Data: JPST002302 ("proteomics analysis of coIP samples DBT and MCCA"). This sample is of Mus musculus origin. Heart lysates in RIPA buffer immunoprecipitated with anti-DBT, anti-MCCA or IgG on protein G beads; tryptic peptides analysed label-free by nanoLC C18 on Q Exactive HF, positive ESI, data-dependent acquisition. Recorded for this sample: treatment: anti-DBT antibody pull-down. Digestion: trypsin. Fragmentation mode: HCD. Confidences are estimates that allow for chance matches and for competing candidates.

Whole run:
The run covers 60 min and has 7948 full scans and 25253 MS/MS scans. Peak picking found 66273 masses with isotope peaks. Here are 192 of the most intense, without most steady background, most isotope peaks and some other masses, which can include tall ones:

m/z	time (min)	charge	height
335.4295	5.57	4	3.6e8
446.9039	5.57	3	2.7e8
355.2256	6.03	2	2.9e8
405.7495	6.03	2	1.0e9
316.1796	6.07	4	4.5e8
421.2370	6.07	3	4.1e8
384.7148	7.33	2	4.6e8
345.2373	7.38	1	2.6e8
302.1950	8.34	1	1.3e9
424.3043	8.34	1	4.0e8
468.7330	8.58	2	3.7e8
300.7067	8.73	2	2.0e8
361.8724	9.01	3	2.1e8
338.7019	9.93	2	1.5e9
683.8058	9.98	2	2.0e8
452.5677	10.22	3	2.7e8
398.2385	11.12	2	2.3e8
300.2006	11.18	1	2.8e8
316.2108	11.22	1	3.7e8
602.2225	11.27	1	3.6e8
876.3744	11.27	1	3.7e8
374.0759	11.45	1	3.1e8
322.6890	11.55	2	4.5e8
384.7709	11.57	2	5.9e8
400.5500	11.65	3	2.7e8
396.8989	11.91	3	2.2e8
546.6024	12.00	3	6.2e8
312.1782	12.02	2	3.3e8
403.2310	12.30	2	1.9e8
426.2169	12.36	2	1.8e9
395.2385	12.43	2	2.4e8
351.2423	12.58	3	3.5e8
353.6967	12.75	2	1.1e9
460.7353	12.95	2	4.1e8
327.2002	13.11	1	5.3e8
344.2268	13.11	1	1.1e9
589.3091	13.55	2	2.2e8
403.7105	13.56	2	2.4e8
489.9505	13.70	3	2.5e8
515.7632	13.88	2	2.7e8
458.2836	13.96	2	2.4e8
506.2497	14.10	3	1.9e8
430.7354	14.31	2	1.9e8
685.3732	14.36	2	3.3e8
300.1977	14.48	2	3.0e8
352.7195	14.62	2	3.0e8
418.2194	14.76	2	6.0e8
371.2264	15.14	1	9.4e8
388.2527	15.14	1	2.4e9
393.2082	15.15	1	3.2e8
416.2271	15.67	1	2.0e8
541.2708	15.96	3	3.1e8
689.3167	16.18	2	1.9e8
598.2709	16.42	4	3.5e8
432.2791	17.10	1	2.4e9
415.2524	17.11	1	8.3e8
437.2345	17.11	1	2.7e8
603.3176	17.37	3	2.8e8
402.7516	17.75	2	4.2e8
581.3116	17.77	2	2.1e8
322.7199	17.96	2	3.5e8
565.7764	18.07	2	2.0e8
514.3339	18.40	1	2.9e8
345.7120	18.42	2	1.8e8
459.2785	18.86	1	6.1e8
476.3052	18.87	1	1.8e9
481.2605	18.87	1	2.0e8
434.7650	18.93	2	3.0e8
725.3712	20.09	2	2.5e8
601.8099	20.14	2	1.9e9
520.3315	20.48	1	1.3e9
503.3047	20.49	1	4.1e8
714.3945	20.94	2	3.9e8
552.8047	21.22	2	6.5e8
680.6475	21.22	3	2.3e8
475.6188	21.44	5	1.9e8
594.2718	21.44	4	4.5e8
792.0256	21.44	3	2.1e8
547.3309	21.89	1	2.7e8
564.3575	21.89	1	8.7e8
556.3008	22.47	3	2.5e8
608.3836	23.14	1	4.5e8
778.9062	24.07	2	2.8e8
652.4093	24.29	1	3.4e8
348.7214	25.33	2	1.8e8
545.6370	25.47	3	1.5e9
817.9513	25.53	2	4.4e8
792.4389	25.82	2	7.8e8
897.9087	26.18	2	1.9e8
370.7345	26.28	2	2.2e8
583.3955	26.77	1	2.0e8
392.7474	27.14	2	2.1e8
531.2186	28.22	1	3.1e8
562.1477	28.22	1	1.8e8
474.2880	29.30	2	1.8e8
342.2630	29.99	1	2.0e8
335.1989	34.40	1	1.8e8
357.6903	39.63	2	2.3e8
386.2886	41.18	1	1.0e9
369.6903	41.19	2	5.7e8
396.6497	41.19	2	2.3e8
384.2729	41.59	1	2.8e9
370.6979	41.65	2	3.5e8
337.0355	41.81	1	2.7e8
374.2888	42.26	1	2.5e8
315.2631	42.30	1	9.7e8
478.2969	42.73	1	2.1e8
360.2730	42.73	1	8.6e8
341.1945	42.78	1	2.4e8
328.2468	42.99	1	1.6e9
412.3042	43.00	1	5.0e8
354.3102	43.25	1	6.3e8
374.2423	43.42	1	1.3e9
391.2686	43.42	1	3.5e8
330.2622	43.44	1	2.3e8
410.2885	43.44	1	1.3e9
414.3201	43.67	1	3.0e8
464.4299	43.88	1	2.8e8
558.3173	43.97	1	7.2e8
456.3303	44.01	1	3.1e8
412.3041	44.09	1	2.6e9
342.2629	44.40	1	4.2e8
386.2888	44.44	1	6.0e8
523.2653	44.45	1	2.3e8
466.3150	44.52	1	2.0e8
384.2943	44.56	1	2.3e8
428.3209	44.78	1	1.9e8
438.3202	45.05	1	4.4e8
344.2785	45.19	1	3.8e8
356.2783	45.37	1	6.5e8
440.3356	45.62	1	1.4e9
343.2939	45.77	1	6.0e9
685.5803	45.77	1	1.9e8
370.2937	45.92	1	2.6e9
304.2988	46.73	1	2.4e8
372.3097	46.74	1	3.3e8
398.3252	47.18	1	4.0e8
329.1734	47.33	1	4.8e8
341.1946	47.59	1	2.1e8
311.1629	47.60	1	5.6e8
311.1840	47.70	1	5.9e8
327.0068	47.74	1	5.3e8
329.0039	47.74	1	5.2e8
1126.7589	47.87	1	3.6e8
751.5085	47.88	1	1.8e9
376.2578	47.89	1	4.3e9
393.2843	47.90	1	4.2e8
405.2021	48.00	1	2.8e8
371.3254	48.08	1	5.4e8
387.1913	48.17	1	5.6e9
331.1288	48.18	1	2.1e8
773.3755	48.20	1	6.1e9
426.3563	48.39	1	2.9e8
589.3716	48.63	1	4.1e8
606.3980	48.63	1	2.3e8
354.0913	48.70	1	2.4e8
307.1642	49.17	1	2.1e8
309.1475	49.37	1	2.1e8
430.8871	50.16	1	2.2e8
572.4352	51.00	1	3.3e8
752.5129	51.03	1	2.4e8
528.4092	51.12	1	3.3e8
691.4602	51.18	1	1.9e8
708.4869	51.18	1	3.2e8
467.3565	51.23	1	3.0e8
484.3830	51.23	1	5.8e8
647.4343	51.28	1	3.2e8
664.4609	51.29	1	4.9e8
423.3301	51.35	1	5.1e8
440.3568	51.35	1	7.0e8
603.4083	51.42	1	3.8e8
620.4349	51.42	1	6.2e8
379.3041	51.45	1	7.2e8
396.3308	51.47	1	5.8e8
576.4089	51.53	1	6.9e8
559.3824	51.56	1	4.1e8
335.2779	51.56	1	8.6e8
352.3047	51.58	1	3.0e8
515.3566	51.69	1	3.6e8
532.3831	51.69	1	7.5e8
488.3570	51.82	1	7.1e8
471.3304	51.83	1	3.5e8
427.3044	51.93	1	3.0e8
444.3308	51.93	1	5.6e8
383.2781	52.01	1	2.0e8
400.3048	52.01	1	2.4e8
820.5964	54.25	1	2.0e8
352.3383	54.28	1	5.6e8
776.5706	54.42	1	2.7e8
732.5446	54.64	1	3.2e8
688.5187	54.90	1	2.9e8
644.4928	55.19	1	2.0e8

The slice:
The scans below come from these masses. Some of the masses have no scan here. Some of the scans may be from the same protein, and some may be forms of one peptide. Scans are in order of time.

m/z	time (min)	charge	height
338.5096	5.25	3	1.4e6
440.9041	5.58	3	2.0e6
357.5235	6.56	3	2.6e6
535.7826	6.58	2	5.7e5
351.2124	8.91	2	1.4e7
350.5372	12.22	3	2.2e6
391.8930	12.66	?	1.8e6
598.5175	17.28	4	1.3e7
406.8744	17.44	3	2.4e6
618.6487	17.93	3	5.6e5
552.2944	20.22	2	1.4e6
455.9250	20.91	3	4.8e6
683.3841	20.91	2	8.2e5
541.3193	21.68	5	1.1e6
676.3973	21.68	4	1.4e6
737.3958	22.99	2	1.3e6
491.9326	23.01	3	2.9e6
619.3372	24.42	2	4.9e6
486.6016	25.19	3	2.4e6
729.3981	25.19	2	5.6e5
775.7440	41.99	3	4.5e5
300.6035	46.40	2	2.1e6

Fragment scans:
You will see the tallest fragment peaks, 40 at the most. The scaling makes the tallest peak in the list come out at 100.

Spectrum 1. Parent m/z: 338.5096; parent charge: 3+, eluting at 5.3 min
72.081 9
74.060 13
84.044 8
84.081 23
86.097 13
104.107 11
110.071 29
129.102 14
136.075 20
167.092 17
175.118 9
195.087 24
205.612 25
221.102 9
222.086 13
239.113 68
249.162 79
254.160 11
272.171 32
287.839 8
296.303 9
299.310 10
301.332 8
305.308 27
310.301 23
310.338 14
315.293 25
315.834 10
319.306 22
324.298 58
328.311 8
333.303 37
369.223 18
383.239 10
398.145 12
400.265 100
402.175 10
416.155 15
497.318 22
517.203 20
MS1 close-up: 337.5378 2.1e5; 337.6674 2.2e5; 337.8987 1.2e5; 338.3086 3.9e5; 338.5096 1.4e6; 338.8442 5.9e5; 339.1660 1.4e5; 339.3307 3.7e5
Matched peaks:
74.060  y1++ +K
400.265  y3 +PR
497.318  y4 +P
249.162  y4++
239.113  b2 +TH
402.175  b3 +Y
517.203  b4 +D
129.102  y1-H2O
383.239  y3-NH3
221.102  b2-H2O
254.160  internal PR
416.155  internal HYD
84.081  immonium K-NH3
110.071  immonium H
136.075  immonium Y
Peptide call: THYDPPRK
Conf.: high, 98%
Source protein: Heterogeneous nuclear ribonucleoprotein H (Hnrnph1, O35737) (or a close relative)

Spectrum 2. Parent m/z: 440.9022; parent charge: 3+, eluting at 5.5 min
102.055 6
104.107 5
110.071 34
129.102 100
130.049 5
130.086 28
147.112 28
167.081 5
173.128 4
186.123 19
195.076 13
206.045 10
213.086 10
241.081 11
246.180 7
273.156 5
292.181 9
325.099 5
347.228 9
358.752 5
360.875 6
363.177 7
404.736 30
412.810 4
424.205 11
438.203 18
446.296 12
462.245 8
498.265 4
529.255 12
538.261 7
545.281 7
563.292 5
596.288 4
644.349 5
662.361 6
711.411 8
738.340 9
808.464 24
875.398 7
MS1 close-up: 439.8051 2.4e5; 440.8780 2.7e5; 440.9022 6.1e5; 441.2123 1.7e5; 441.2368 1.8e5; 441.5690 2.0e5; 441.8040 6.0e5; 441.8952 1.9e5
Matched peaks:
147.112  y1 +K
246.180  y2 +V
347.228  y3 +T
446.296  y4 +V
292.181  y5++ +H
711.411  y7 +GA
808.464  y8 +P
404.736  y8++
360.875  y11+++ +SGK
241.081  b2 +EE[Dehydrated]
738.340  b8
875.398  b9 +H
438.203  b9++
538.261  b11++ +VT
129.102  y1-H2O
130.086  y1-NH3
529.255  b11-H2O++
102.055  a1
213.086  a2
186.123  internal GK
273.156  internal SGK
363.177  internal PGAH
462.245  internal PGAHV
563.292  internal PGAHVT
110.071  immonium H
Peptide call: EE[Dehydrated]SGKPGAHVTVK
Conf.: low, 40%
Could also be: E[Dehydrated]ESGKPGAHVTVK, very low, 30%; EES[Dehydrated]GKPGAHVTVK, very low, 15%
Positional isomers that this scan does not fully resolve.
Source protein: Heterogeneous nuclear ribonucleoproteins A2/B1 (Hnrnpa2b1, O88569)

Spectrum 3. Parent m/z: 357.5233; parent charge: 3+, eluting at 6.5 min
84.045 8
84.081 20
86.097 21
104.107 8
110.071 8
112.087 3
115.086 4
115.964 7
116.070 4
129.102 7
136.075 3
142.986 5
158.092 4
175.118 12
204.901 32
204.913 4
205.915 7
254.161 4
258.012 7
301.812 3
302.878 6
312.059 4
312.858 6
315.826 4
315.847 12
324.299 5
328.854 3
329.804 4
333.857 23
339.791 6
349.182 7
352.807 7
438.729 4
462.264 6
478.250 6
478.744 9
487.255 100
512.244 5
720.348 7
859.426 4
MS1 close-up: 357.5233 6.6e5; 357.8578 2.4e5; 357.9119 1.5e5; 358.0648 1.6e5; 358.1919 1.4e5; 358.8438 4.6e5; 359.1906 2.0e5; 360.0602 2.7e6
Matched peaks:
175.118  y1 +R
349.182  y3 +SS
462.264  y4 +L
720.348  y6 +EE
438.729  y7++ +R
487.255  y8++ +P
158.092  y1-NH3
859.426  y7-NH3
478.250  y8-H2O++
478.744  y8-NH3++
254.161  internal PR
512.244  internal PREE
84.045  immonium E-H2O
86.097  immonium L/I
112.087  immonium R-NH3
Peptide call: PPREELSSR
Conf.: high, 99%

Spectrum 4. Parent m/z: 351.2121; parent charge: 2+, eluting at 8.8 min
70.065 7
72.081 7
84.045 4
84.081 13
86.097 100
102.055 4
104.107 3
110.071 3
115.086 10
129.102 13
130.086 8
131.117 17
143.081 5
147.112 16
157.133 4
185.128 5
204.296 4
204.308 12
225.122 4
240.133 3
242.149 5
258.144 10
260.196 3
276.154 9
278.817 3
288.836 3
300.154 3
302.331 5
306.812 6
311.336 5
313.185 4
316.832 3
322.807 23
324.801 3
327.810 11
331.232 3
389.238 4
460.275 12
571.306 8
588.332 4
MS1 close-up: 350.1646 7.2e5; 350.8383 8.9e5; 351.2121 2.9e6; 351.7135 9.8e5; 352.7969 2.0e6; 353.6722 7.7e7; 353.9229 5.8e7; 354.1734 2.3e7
Matched peaks:
147.112  y1 +K
276.154  y2 +E
389.238  y3 +L
460.275  y4 +A
185.128  b2 +AL
242.149  b3 +G
313.185  b4 +A
129.102  y1-H2O
130.086  y1-NH3
258.144  y2-H2O
157.133  a2
84.045  immonium E-H2O
84.081  immonium K-NH3
86.097  immonium L/I
102.055  immonium E
Peptide call: ALGALEK
Conf.: medium, 75%
Could also be: none of these, very low, 25%

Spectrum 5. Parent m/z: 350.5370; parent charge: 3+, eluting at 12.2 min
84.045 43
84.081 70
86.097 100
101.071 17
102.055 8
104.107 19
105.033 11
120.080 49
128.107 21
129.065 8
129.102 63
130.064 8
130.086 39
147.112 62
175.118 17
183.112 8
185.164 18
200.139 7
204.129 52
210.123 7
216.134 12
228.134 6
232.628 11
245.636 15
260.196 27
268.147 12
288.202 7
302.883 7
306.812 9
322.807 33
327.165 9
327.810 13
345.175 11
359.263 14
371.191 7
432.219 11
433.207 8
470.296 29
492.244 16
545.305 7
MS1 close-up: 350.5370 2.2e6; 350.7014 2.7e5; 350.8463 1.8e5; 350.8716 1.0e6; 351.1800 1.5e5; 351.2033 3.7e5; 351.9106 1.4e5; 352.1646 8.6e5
Matched peaks:
147.112  y1 +K
260.196  y2 +I
359.263  y3 +V
216.134  b2 +SK
345.175  b3 +E
492.244  b4 +F
129.102  y1-H2O
130.086  y1-NH3
470.296  y4-NH3
327.165  b3-H2O
200.139  internal QV-CO
228.134  internal QV
84.045  immonium E-H2O
84.081  immonium K-NH3
86.097  immonium L/I
101.071  immonium Q
102.055  immonium E
120.080  immonium F
Peptide call: SKEFAQVIK
Conf.: high, 99%
Source protein: Fumarate hydratase, mitochondrial (Fh, P97807)

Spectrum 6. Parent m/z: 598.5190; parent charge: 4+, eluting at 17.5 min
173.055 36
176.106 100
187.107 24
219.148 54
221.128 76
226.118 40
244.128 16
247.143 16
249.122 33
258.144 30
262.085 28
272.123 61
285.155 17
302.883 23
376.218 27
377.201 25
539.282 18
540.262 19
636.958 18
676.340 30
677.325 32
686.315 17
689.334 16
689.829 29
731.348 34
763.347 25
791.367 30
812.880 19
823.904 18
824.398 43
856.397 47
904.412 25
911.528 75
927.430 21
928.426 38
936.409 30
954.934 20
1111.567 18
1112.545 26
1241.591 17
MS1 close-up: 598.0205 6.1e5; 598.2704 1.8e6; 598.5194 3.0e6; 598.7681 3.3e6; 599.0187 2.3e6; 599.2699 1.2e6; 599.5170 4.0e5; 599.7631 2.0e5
Matched peaks:
376.218  y3 +TQK
539.282  y4 +Y
676.340  y5 +H
226.118  y5+++
791.367  y6 +N[Deamidated]
928.426  y7 +H
1112.545  y9 +AL
1241.591  y10 +E
689.829  y11++ +H
763.347  y12++ +M[Oxidation]
812.880  y13++ +V
856.397  y14++ +S
936.409  y15++ +C[Carbamidomethyl]
173.055  b2 +GD
272.123  b3 +V
258.144  y2-NH3
731.348  y12-CH4SO++
824.398  y14-CH4SO++
904.412  y15-CH4SO++
244.128  a3
187.107  internal SV
219.148  internal VF-CO
221.128  internal FT-CO
247.143  internal VF
249.122  internal FT
262.085  internal TC[Carbamidomethyl]
Peptide call: GDVFTC[Carbamidomethyl]SVM[Oxidation]HEALHN[Deamidated]HYTQK
Conf.: medium, 75%
Could also be: GDVFTC[Carbamidomethyl]SVM[Oxidation]HEALHNHYTQ[Deamidated]K, very low, 20%
Positional isomers that this scan does not fully resolve.

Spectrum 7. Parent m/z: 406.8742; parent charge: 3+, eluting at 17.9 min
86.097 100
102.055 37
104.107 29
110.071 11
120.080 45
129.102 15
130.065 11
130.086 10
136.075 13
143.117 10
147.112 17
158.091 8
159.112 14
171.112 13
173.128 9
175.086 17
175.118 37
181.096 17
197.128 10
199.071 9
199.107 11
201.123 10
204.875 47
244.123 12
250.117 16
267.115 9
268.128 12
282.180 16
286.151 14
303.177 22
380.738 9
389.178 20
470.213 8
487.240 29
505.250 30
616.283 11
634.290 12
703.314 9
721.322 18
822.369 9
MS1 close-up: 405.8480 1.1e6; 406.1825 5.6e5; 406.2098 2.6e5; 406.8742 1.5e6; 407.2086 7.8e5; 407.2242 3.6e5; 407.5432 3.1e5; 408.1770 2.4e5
Matched peaks:
175.118  y1 +R
303.177  y2 +Q
505.250  y3 +W[Oxidation]
634.290  y4 +E
721.322  y5 +S
822.369  y6 +T
201.123  b2 +LS
158.091  y1-NH3
286.151  y2-NH3
487.240  y3-H2O
616.283  y4-H2O
703.314  y5-H2O
282.180  b3-H2O
173.128  a2
171.112  internal PT-CO
181.096  internal PT-H2O
197.128  internal VP
199.107  internal PT
86.097  immonium L/I
102.055  immonium E
Peptide call: LSVPTSEW[Oxidation]QR
Conf.: fairly high, 90%

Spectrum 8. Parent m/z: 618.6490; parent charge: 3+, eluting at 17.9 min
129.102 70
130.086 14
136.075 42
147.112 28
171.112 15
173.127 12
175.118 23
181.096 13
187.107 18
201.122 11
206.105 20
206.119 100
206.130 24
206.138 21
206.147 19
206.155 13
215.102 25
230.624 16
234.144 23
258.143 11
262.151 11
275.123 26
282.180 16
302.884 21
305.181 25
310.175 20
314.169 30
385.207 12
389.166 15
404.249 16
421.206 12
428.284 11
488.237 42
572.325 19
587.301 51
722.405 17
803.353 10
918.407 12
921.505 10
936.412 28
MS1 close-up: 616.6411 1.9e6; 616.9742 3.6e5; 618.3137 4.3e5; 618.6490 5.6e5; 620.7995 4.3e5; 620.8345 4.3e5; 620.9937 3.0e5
Matched peaks:
147.112  y1 +K
310.175  y2 +Y
722.405  y6
921.505  y8 +AQ
275.123  b2 +HH
389.166  b3 +N
488.237  b4 +V
587.301  b5 +V
129.102  y1-H2O
130.086  y1-NH3
421.206  y3-H2O
136.075  immonium Y
Peptide call: HHNVVPTM[Oxidation]AQGILEYK at M+1
Conf.: fairly high, 95%
Source protein: [Pyruvate dehydrogenase (acetyl-transferring)] kinase isozyme 4, mitochondrial (Pdk4, O70571)

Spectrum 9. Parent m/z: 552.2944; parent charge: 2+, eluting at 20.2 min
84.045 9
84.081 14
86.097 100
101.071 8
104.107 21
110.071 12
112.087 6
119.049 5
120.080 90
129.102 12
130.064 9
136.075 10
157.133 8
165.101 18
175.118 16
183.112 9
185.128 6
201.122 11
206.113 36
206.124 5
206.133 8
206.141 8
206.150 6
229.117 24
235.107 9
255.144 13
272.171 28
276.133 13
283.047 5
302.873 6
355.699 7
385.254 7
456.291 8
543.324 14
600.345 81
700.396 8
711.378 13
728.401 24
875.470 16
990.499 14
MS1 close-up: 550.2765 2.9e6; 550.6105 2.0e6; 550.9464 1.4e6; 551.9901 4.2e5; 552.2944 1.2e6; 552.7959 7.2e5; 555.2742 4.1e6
Matched peaks:
175.118  y1 +R
272.171  y2 +P
385.254  y3 +I
456.291  y4 +A
543.324  y5 +S
600.345  y6 +G
728.401  y7 +Q
875.470  y8 +F
990.499  y9 +D
229.117  b2 +LD
255.144  y2-NH3
711.378  y7-NH3
355.699  y7-H2O++
201.122  a2
157.133  internal AI-CO
185.128  internal AI
276.133  internal FQ
84.045  immonium Q-NH3
86.097  immonium L/I
101.071  immonium Q
112.087  immonium R-NH3
120.080  immonium F
Peptide call: LDFQGSAIPR
Conf.: high, 99%
Source protein: Prostaglandin reductase-3 (Ptgr3, Q8BGC4)

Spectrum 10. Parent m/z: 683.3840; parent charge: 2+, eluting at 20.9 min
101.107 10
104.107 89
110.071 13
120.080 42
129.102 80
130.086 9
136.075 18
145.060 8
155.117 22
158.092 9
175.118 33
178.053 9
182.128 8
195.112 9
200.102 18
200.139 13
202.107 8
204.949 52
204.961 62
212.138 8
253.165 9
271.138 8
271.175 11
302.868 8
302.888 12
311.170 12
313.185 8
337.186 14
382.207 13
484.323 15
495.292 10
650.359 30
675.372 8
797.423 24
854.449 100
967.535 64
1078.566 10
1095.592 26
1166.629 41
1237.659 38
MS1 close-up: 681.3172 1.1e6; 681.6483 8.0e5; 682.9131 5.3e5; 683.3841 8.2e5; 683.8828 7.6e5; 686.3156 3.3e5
Matched peaks:
175.118  y1 +R
650.359  y6
797.423  y7 +F
854.449  y8 +G
967.535  y9 +L
1095.592  y10 +Q
1166.629  y11 +A
1237.659  y12 +A
200.139  b2 +KA
271.175  b3 +A
158.092  y1-NH3
1078.566  y10-NH3
182.128  b2-H2O
253.165  b3-H2O
382.207  b4-NH3
495.292  b5-NH3
101.107  a1
200.102  internal AQ
271.138  internal AAQ
313.185  internal AQL
120.080  immonium F
136.075  immonium Y
Peptide call: KAAQLGFGGVYVR
Conf.: high, 99%
Source protein: Isobutyryl-CoA dehydrogenase, mitochondrial (Acad8, Q9D7B6)

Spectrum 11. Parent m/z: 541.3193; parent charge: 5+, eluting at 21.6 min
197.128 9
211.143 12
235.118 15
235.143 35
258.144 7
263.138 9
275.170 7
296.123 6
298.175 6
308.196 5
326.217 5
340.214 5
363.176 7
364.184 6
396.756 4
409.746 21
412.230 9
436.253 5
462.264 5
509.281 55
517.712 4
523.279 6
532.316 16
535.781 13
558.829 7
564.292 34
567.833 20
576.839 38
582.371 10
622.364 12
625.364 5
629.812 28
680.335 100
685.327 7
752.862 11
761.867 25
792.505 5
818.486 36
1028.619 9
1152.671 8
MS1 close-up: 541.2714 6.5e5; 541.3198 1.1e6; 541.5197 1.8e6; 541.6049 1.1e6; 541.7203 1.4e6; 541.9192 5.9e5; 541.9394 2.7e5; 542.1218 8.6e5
Matched peaks:
275.170  y2 +QK
412.230  y3 +H
509.281  y4 +P
622.364  y5 +I
818.486  y7 +PV
409.746  y7++
1028.619  y9 +PL
582.371  b5
340.214  b6++ +P
792.505  b7 +I
396.756  b7++
1152.671  b11
576.839  b11++
625.364  b12++ +P
258.144  y2-NH3
532.316  b10-H2O++
567.833  b11-H2O++
197.128  internal PV
211.143  internal PI
235.118  internal PH
298.175  internal PIS
308.196  internal PIP
363.176  internal PHQ
436.253  internal PPIQ
Peptide call: SKRPIPISTTAPPIQSPLPVIPHQK
Conf.: high, 99%
Source protein: LIM domain-binding protein 3 (Ldb3, Q9JKS4)

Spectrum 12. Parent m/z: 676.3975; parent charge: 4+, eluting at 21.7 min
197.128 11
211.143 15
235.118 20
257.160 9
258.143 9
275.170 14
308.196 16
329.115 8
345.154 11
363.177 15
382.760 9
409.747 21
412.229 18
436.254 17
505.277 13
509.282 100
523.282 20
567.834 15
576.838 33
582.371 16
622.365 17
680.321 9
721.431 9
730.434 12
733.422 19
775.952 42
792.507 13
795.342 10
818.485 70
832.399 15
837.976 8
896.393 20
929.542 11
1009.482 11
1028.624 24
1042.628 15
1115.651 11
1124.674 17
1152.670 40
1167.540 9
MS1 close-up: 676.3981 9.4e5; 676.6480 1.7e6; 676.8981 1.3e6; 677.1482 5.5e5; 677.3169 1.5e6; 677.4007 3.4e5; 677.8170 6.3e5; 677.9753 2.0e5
Same neutral mass as scan 11, in a different charge state and at about the same time. Shared peaks include that scan's b11++, y2, y3, y4, y5, y7, y7++ and y9.
Matched peaks:
275.170  y2 +QK
412.229  y3 +H
509.282  y4 +P
622.365  y5 +I
721.431  y6 +V
818.485  y7 +P
409.747  y7++
1028.624  y9 +PL
1115.651  y10 +S
775.952  y14++
582.371  b5
792.507  b7 +PI
1152.670  b11
576.838  b11++
730.434  b14++ +PPI
837.976  b16++ +QS
257.160  y2-H2O
258.143  y2-NH3
567.834  b11-H2O++
1124.674  a11
197.128  internal PV
211.143  internal PI
235.118  internal PH
308.196  internal PIP
363.177  internal PHQ
436.254  internal PPIQ
523.282  internal PPIQS
Peptide call: SKRPIPISTTAPPIQSPLPVIPHQK
Conf.: high, 99%
Source protein: LIM domain-binding protein 3 (Ldb3, Q9JKS4)

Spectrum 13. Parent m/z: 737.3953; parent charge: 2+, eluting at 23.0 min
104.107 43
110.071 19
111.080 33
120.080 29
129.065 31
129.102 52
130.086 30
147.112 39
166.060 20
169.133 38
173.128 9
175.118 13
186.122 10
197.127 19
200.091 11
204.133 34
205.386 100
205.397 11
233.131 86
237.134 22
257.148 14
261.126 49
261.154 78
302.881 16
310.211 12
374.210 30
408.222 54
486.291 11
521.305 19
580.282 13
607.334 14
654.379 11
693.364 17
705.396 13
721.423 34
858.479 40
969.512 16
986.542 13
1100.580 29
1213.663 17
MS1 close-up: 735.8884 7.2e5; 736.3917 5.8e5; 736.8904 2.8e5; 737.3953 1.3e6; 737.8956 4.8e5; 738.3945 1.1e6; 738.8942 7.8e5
Matched peaks:
147.112  y1 +K
204.133  y2 +G
261.154  y3 +G
408.222  y4 +F
521.305  y5 +L
721.423  y7 +SL
858.479  y8 +H
986.542  y9 +Q
1100.580  y10 +N
261.126  b2 +M[Oxidation]L
374.210  b3 +L
129.102  y1-H2O
130.086  y1-NH3
186.122  y2-H2O
969.512  y9-NH3
197.127  b2-CH4SO
310.211  b3-CH4SO
233.131  a2
705.396  precursor-CH4SO++
110.071  immonium H
120.080  immonium F
Peptide call: M[Oxidation]LLNQHSLLFGGK
Conf.: high, 99%
Source protein: [Pyruvate dehydrogenase (acetyl-transferring)] kinase isozyme 1, mitochondrial (Pdk1, Q8BFP9)

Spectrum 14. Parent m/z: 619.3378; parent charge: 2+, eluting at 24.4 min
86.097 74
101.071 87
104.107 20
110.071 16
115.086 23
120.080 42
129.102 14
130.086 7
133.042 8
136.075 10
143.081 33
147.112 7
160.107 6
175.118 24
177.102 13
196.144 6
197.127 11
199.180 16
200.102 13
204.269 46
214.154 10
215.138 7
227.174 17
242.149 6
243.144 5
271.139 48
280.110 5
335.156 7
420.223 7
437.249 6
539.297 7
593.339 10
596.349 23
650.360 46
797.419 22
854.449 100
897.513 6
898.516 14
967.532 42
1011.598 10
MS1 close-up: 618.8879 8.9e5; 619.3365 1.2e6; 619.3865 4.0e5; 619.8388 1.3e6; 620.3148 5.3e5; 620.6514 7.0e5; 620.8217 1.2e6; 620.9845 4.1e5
Against scan 10, the neutral mass is about 128.09 Da lighter. Recurring here: that scan's y1, y6, y8 and y9. Moved by the same mass: that scan's b3 to 143.081 (b2 here).
Matched peaks:
175.118  y1 +R
437.249  y3 +YV
593.339  y5 +GV
650.360  y6 +G
854.449  y8 +GF
967.532  y9 +L
143.081  b2 +AA
271.139  b3 +Q
420.223  y3-NH3
115.086  a2
243.144  a3
200.102  internal AQ
214.154  internal QL-CO
242.149  internal QL
86.097  immonium L/I
101.071  immonium Q
120.080  immonium F
136.075  immonium Y
Peptide call: AAQLGFGGVYVR
Conf.: high, 99%
Source protein: Isobutyryl-CoA dehydrogenase, mitochondrial (Acad8, Q9D7B6)

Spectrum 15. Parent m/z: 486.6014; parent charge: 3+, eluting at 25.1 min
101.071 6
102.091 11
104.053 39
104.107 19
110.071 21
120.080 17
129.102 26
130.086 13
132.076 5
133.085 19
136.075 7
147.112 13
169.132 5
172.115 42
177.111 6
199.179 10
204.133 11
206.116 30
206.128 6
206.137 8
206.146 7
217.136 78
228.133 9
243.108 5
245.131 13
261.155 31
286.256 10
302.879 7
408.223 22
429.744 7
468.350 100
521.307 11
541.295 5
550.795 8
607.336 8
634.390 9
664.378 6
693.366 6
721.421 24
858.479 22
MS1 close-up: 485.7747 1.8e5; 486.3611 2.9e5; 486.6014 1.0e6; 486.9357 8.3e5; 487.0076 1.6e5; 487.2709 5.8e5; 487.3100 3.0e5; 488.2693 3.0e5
Compared with scan 13, this peptide measures about 15.99 Da lighter. Shared peaks include scan 13's y1, y2, y3, y4, y5, y7 and y8. Shifted by that mass: scan 13's b2 to 245.131.
Matched peaks:
147.112  y1 +K
204.133  y2 +G
261.155  y3 +G
408.223  y4 +F
521.307  y5 +L
634.390  y6 +L
721.421  y7 +S
858.479  y8 +H
429.744  y8++
550.795  y10++ +NQ
607.336  y11++ +L
245.131  b2 +ML
129.102  y1-H2O
130.086  y1-NH3
217.136  a2
228.133  internal LN
243.108  internal NQ
101.071  immonium Q
104.053  immonium M
110.071  immonium H
120.080  immonium F
Peptide call: MLLNQHSLLFGGK
Conf.: high, 99%
Source protein: [Pyruvate dehydrogenase (acetyl-transferring)] kinase isozyme 1, mitochondrial (Pdk1, Q8BFP9)

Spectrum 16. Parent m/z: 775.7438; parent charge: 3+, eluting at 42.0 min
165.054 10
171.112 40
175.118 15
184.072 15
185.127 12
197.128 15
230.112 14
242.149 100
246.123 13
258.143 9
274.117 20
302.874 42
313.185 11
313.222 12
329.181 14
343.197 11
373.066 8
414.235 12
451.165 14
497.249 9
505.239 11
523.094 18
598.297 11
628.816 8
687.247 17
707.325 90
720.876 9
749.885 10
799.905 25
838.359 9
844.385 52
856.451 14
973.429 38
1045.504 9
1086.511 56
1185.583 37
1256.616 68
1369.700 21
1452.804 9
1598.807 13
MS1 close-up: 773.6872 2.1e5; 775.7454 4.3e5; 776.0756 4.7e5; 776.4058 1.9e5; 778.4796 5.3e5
Matched peaks:
175.118  y1 +R
707.325  y6
844.385  y7 +H
973.429  y8 +E
1086.511  y9 +L
1185.583  y10 +V
1256.616  y11 +A
628.816  y11++
1369.700  y12 +I
720.876  y13++ +A
1598.807  y15 +TG
799.905  y15++
856.451  y16++ +L
171.112  b2 +GL
242.149  b3 +A
185.127  internal LA
230.112  internal TGA
246.123  internal SW-CO
258.143  internal AVS
274.117  internal SW
313.185  internal GAIA
343.197  internal LTGA
Peptide call: GLAVSWLTGAIAVLEHPC[Carbamidomethyl]AFGR
Conf.: high, 99%
Source protein: E3 ubiquitin-protein ligase NHLRC1 (Nhlrc1, Q8BR37)

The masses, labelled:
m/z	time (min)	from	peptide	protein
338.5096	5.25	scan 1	THYDPPRK	Hnrnph1 (or a close relative)
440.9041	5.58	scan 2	EE[Dehydrated]SGKPGAHVTVK (site uncertain)	Hnrnpa2b1
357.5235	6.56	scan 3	PPREELSSR	-
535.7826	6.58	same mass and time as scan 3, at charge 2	PPREELSSR	-
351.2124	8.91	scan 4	ALGALEK (uncertain)	-
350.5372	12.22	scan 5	SKEFAQVIK	Fh
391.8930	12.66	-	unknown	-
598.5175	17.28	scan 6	GDVFTC[Carbamidomethyl]SVM[Oxidation]HEALHN[Deamidated]HYTQK (site uncertain)	-
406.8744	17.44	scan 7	LSVPTSEW[Oxidation]QR	-
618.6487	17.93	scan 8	HHNVVPTM[Oxidation]AQGILEYK at M+1	Pdk4
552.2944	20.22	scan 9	LDFQGSAIPR	Ptgr3
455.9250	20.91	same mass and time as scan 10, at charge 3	KAAQLGFGGVYVR	Acad8
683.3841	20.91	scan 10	KAAQLGFGGVYVR	Acad8
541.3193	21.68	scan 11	SKRPIPISTTAPPIQSPLPVIPHQK	Ldb3
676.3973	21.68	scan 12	SKRPIPISTTAPPIQSPLPVIPHQK	Ldb3
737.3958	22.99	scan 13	M[Oxidation]LLNQHSLLFGGK	Pdk1
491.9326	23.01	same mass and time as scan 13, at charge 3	M[Oxidation]LLNQHSLLFGGK	Pdk1
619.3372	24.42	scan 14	AAQLGFGGVYVR	Acad8
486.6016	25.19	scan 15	MLLNQHSLLFGGK	Pdk1
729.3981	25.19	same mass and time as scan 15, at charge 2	MLLNQHSLLFGGK	Pdk1
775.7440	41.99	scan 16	GLAVSWLTGAIAVLEHPC[Carbamidomethyl]AFGR	Nhlrc1
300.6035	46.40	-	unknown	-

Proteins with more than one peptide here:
- Scans 10 and 14: 2 peptides of Isobutyryl-CoA dehydrogenase, mitochondrial (Acad8, Q9D7B6). These scans cover residues 78-90 of its 413 residues.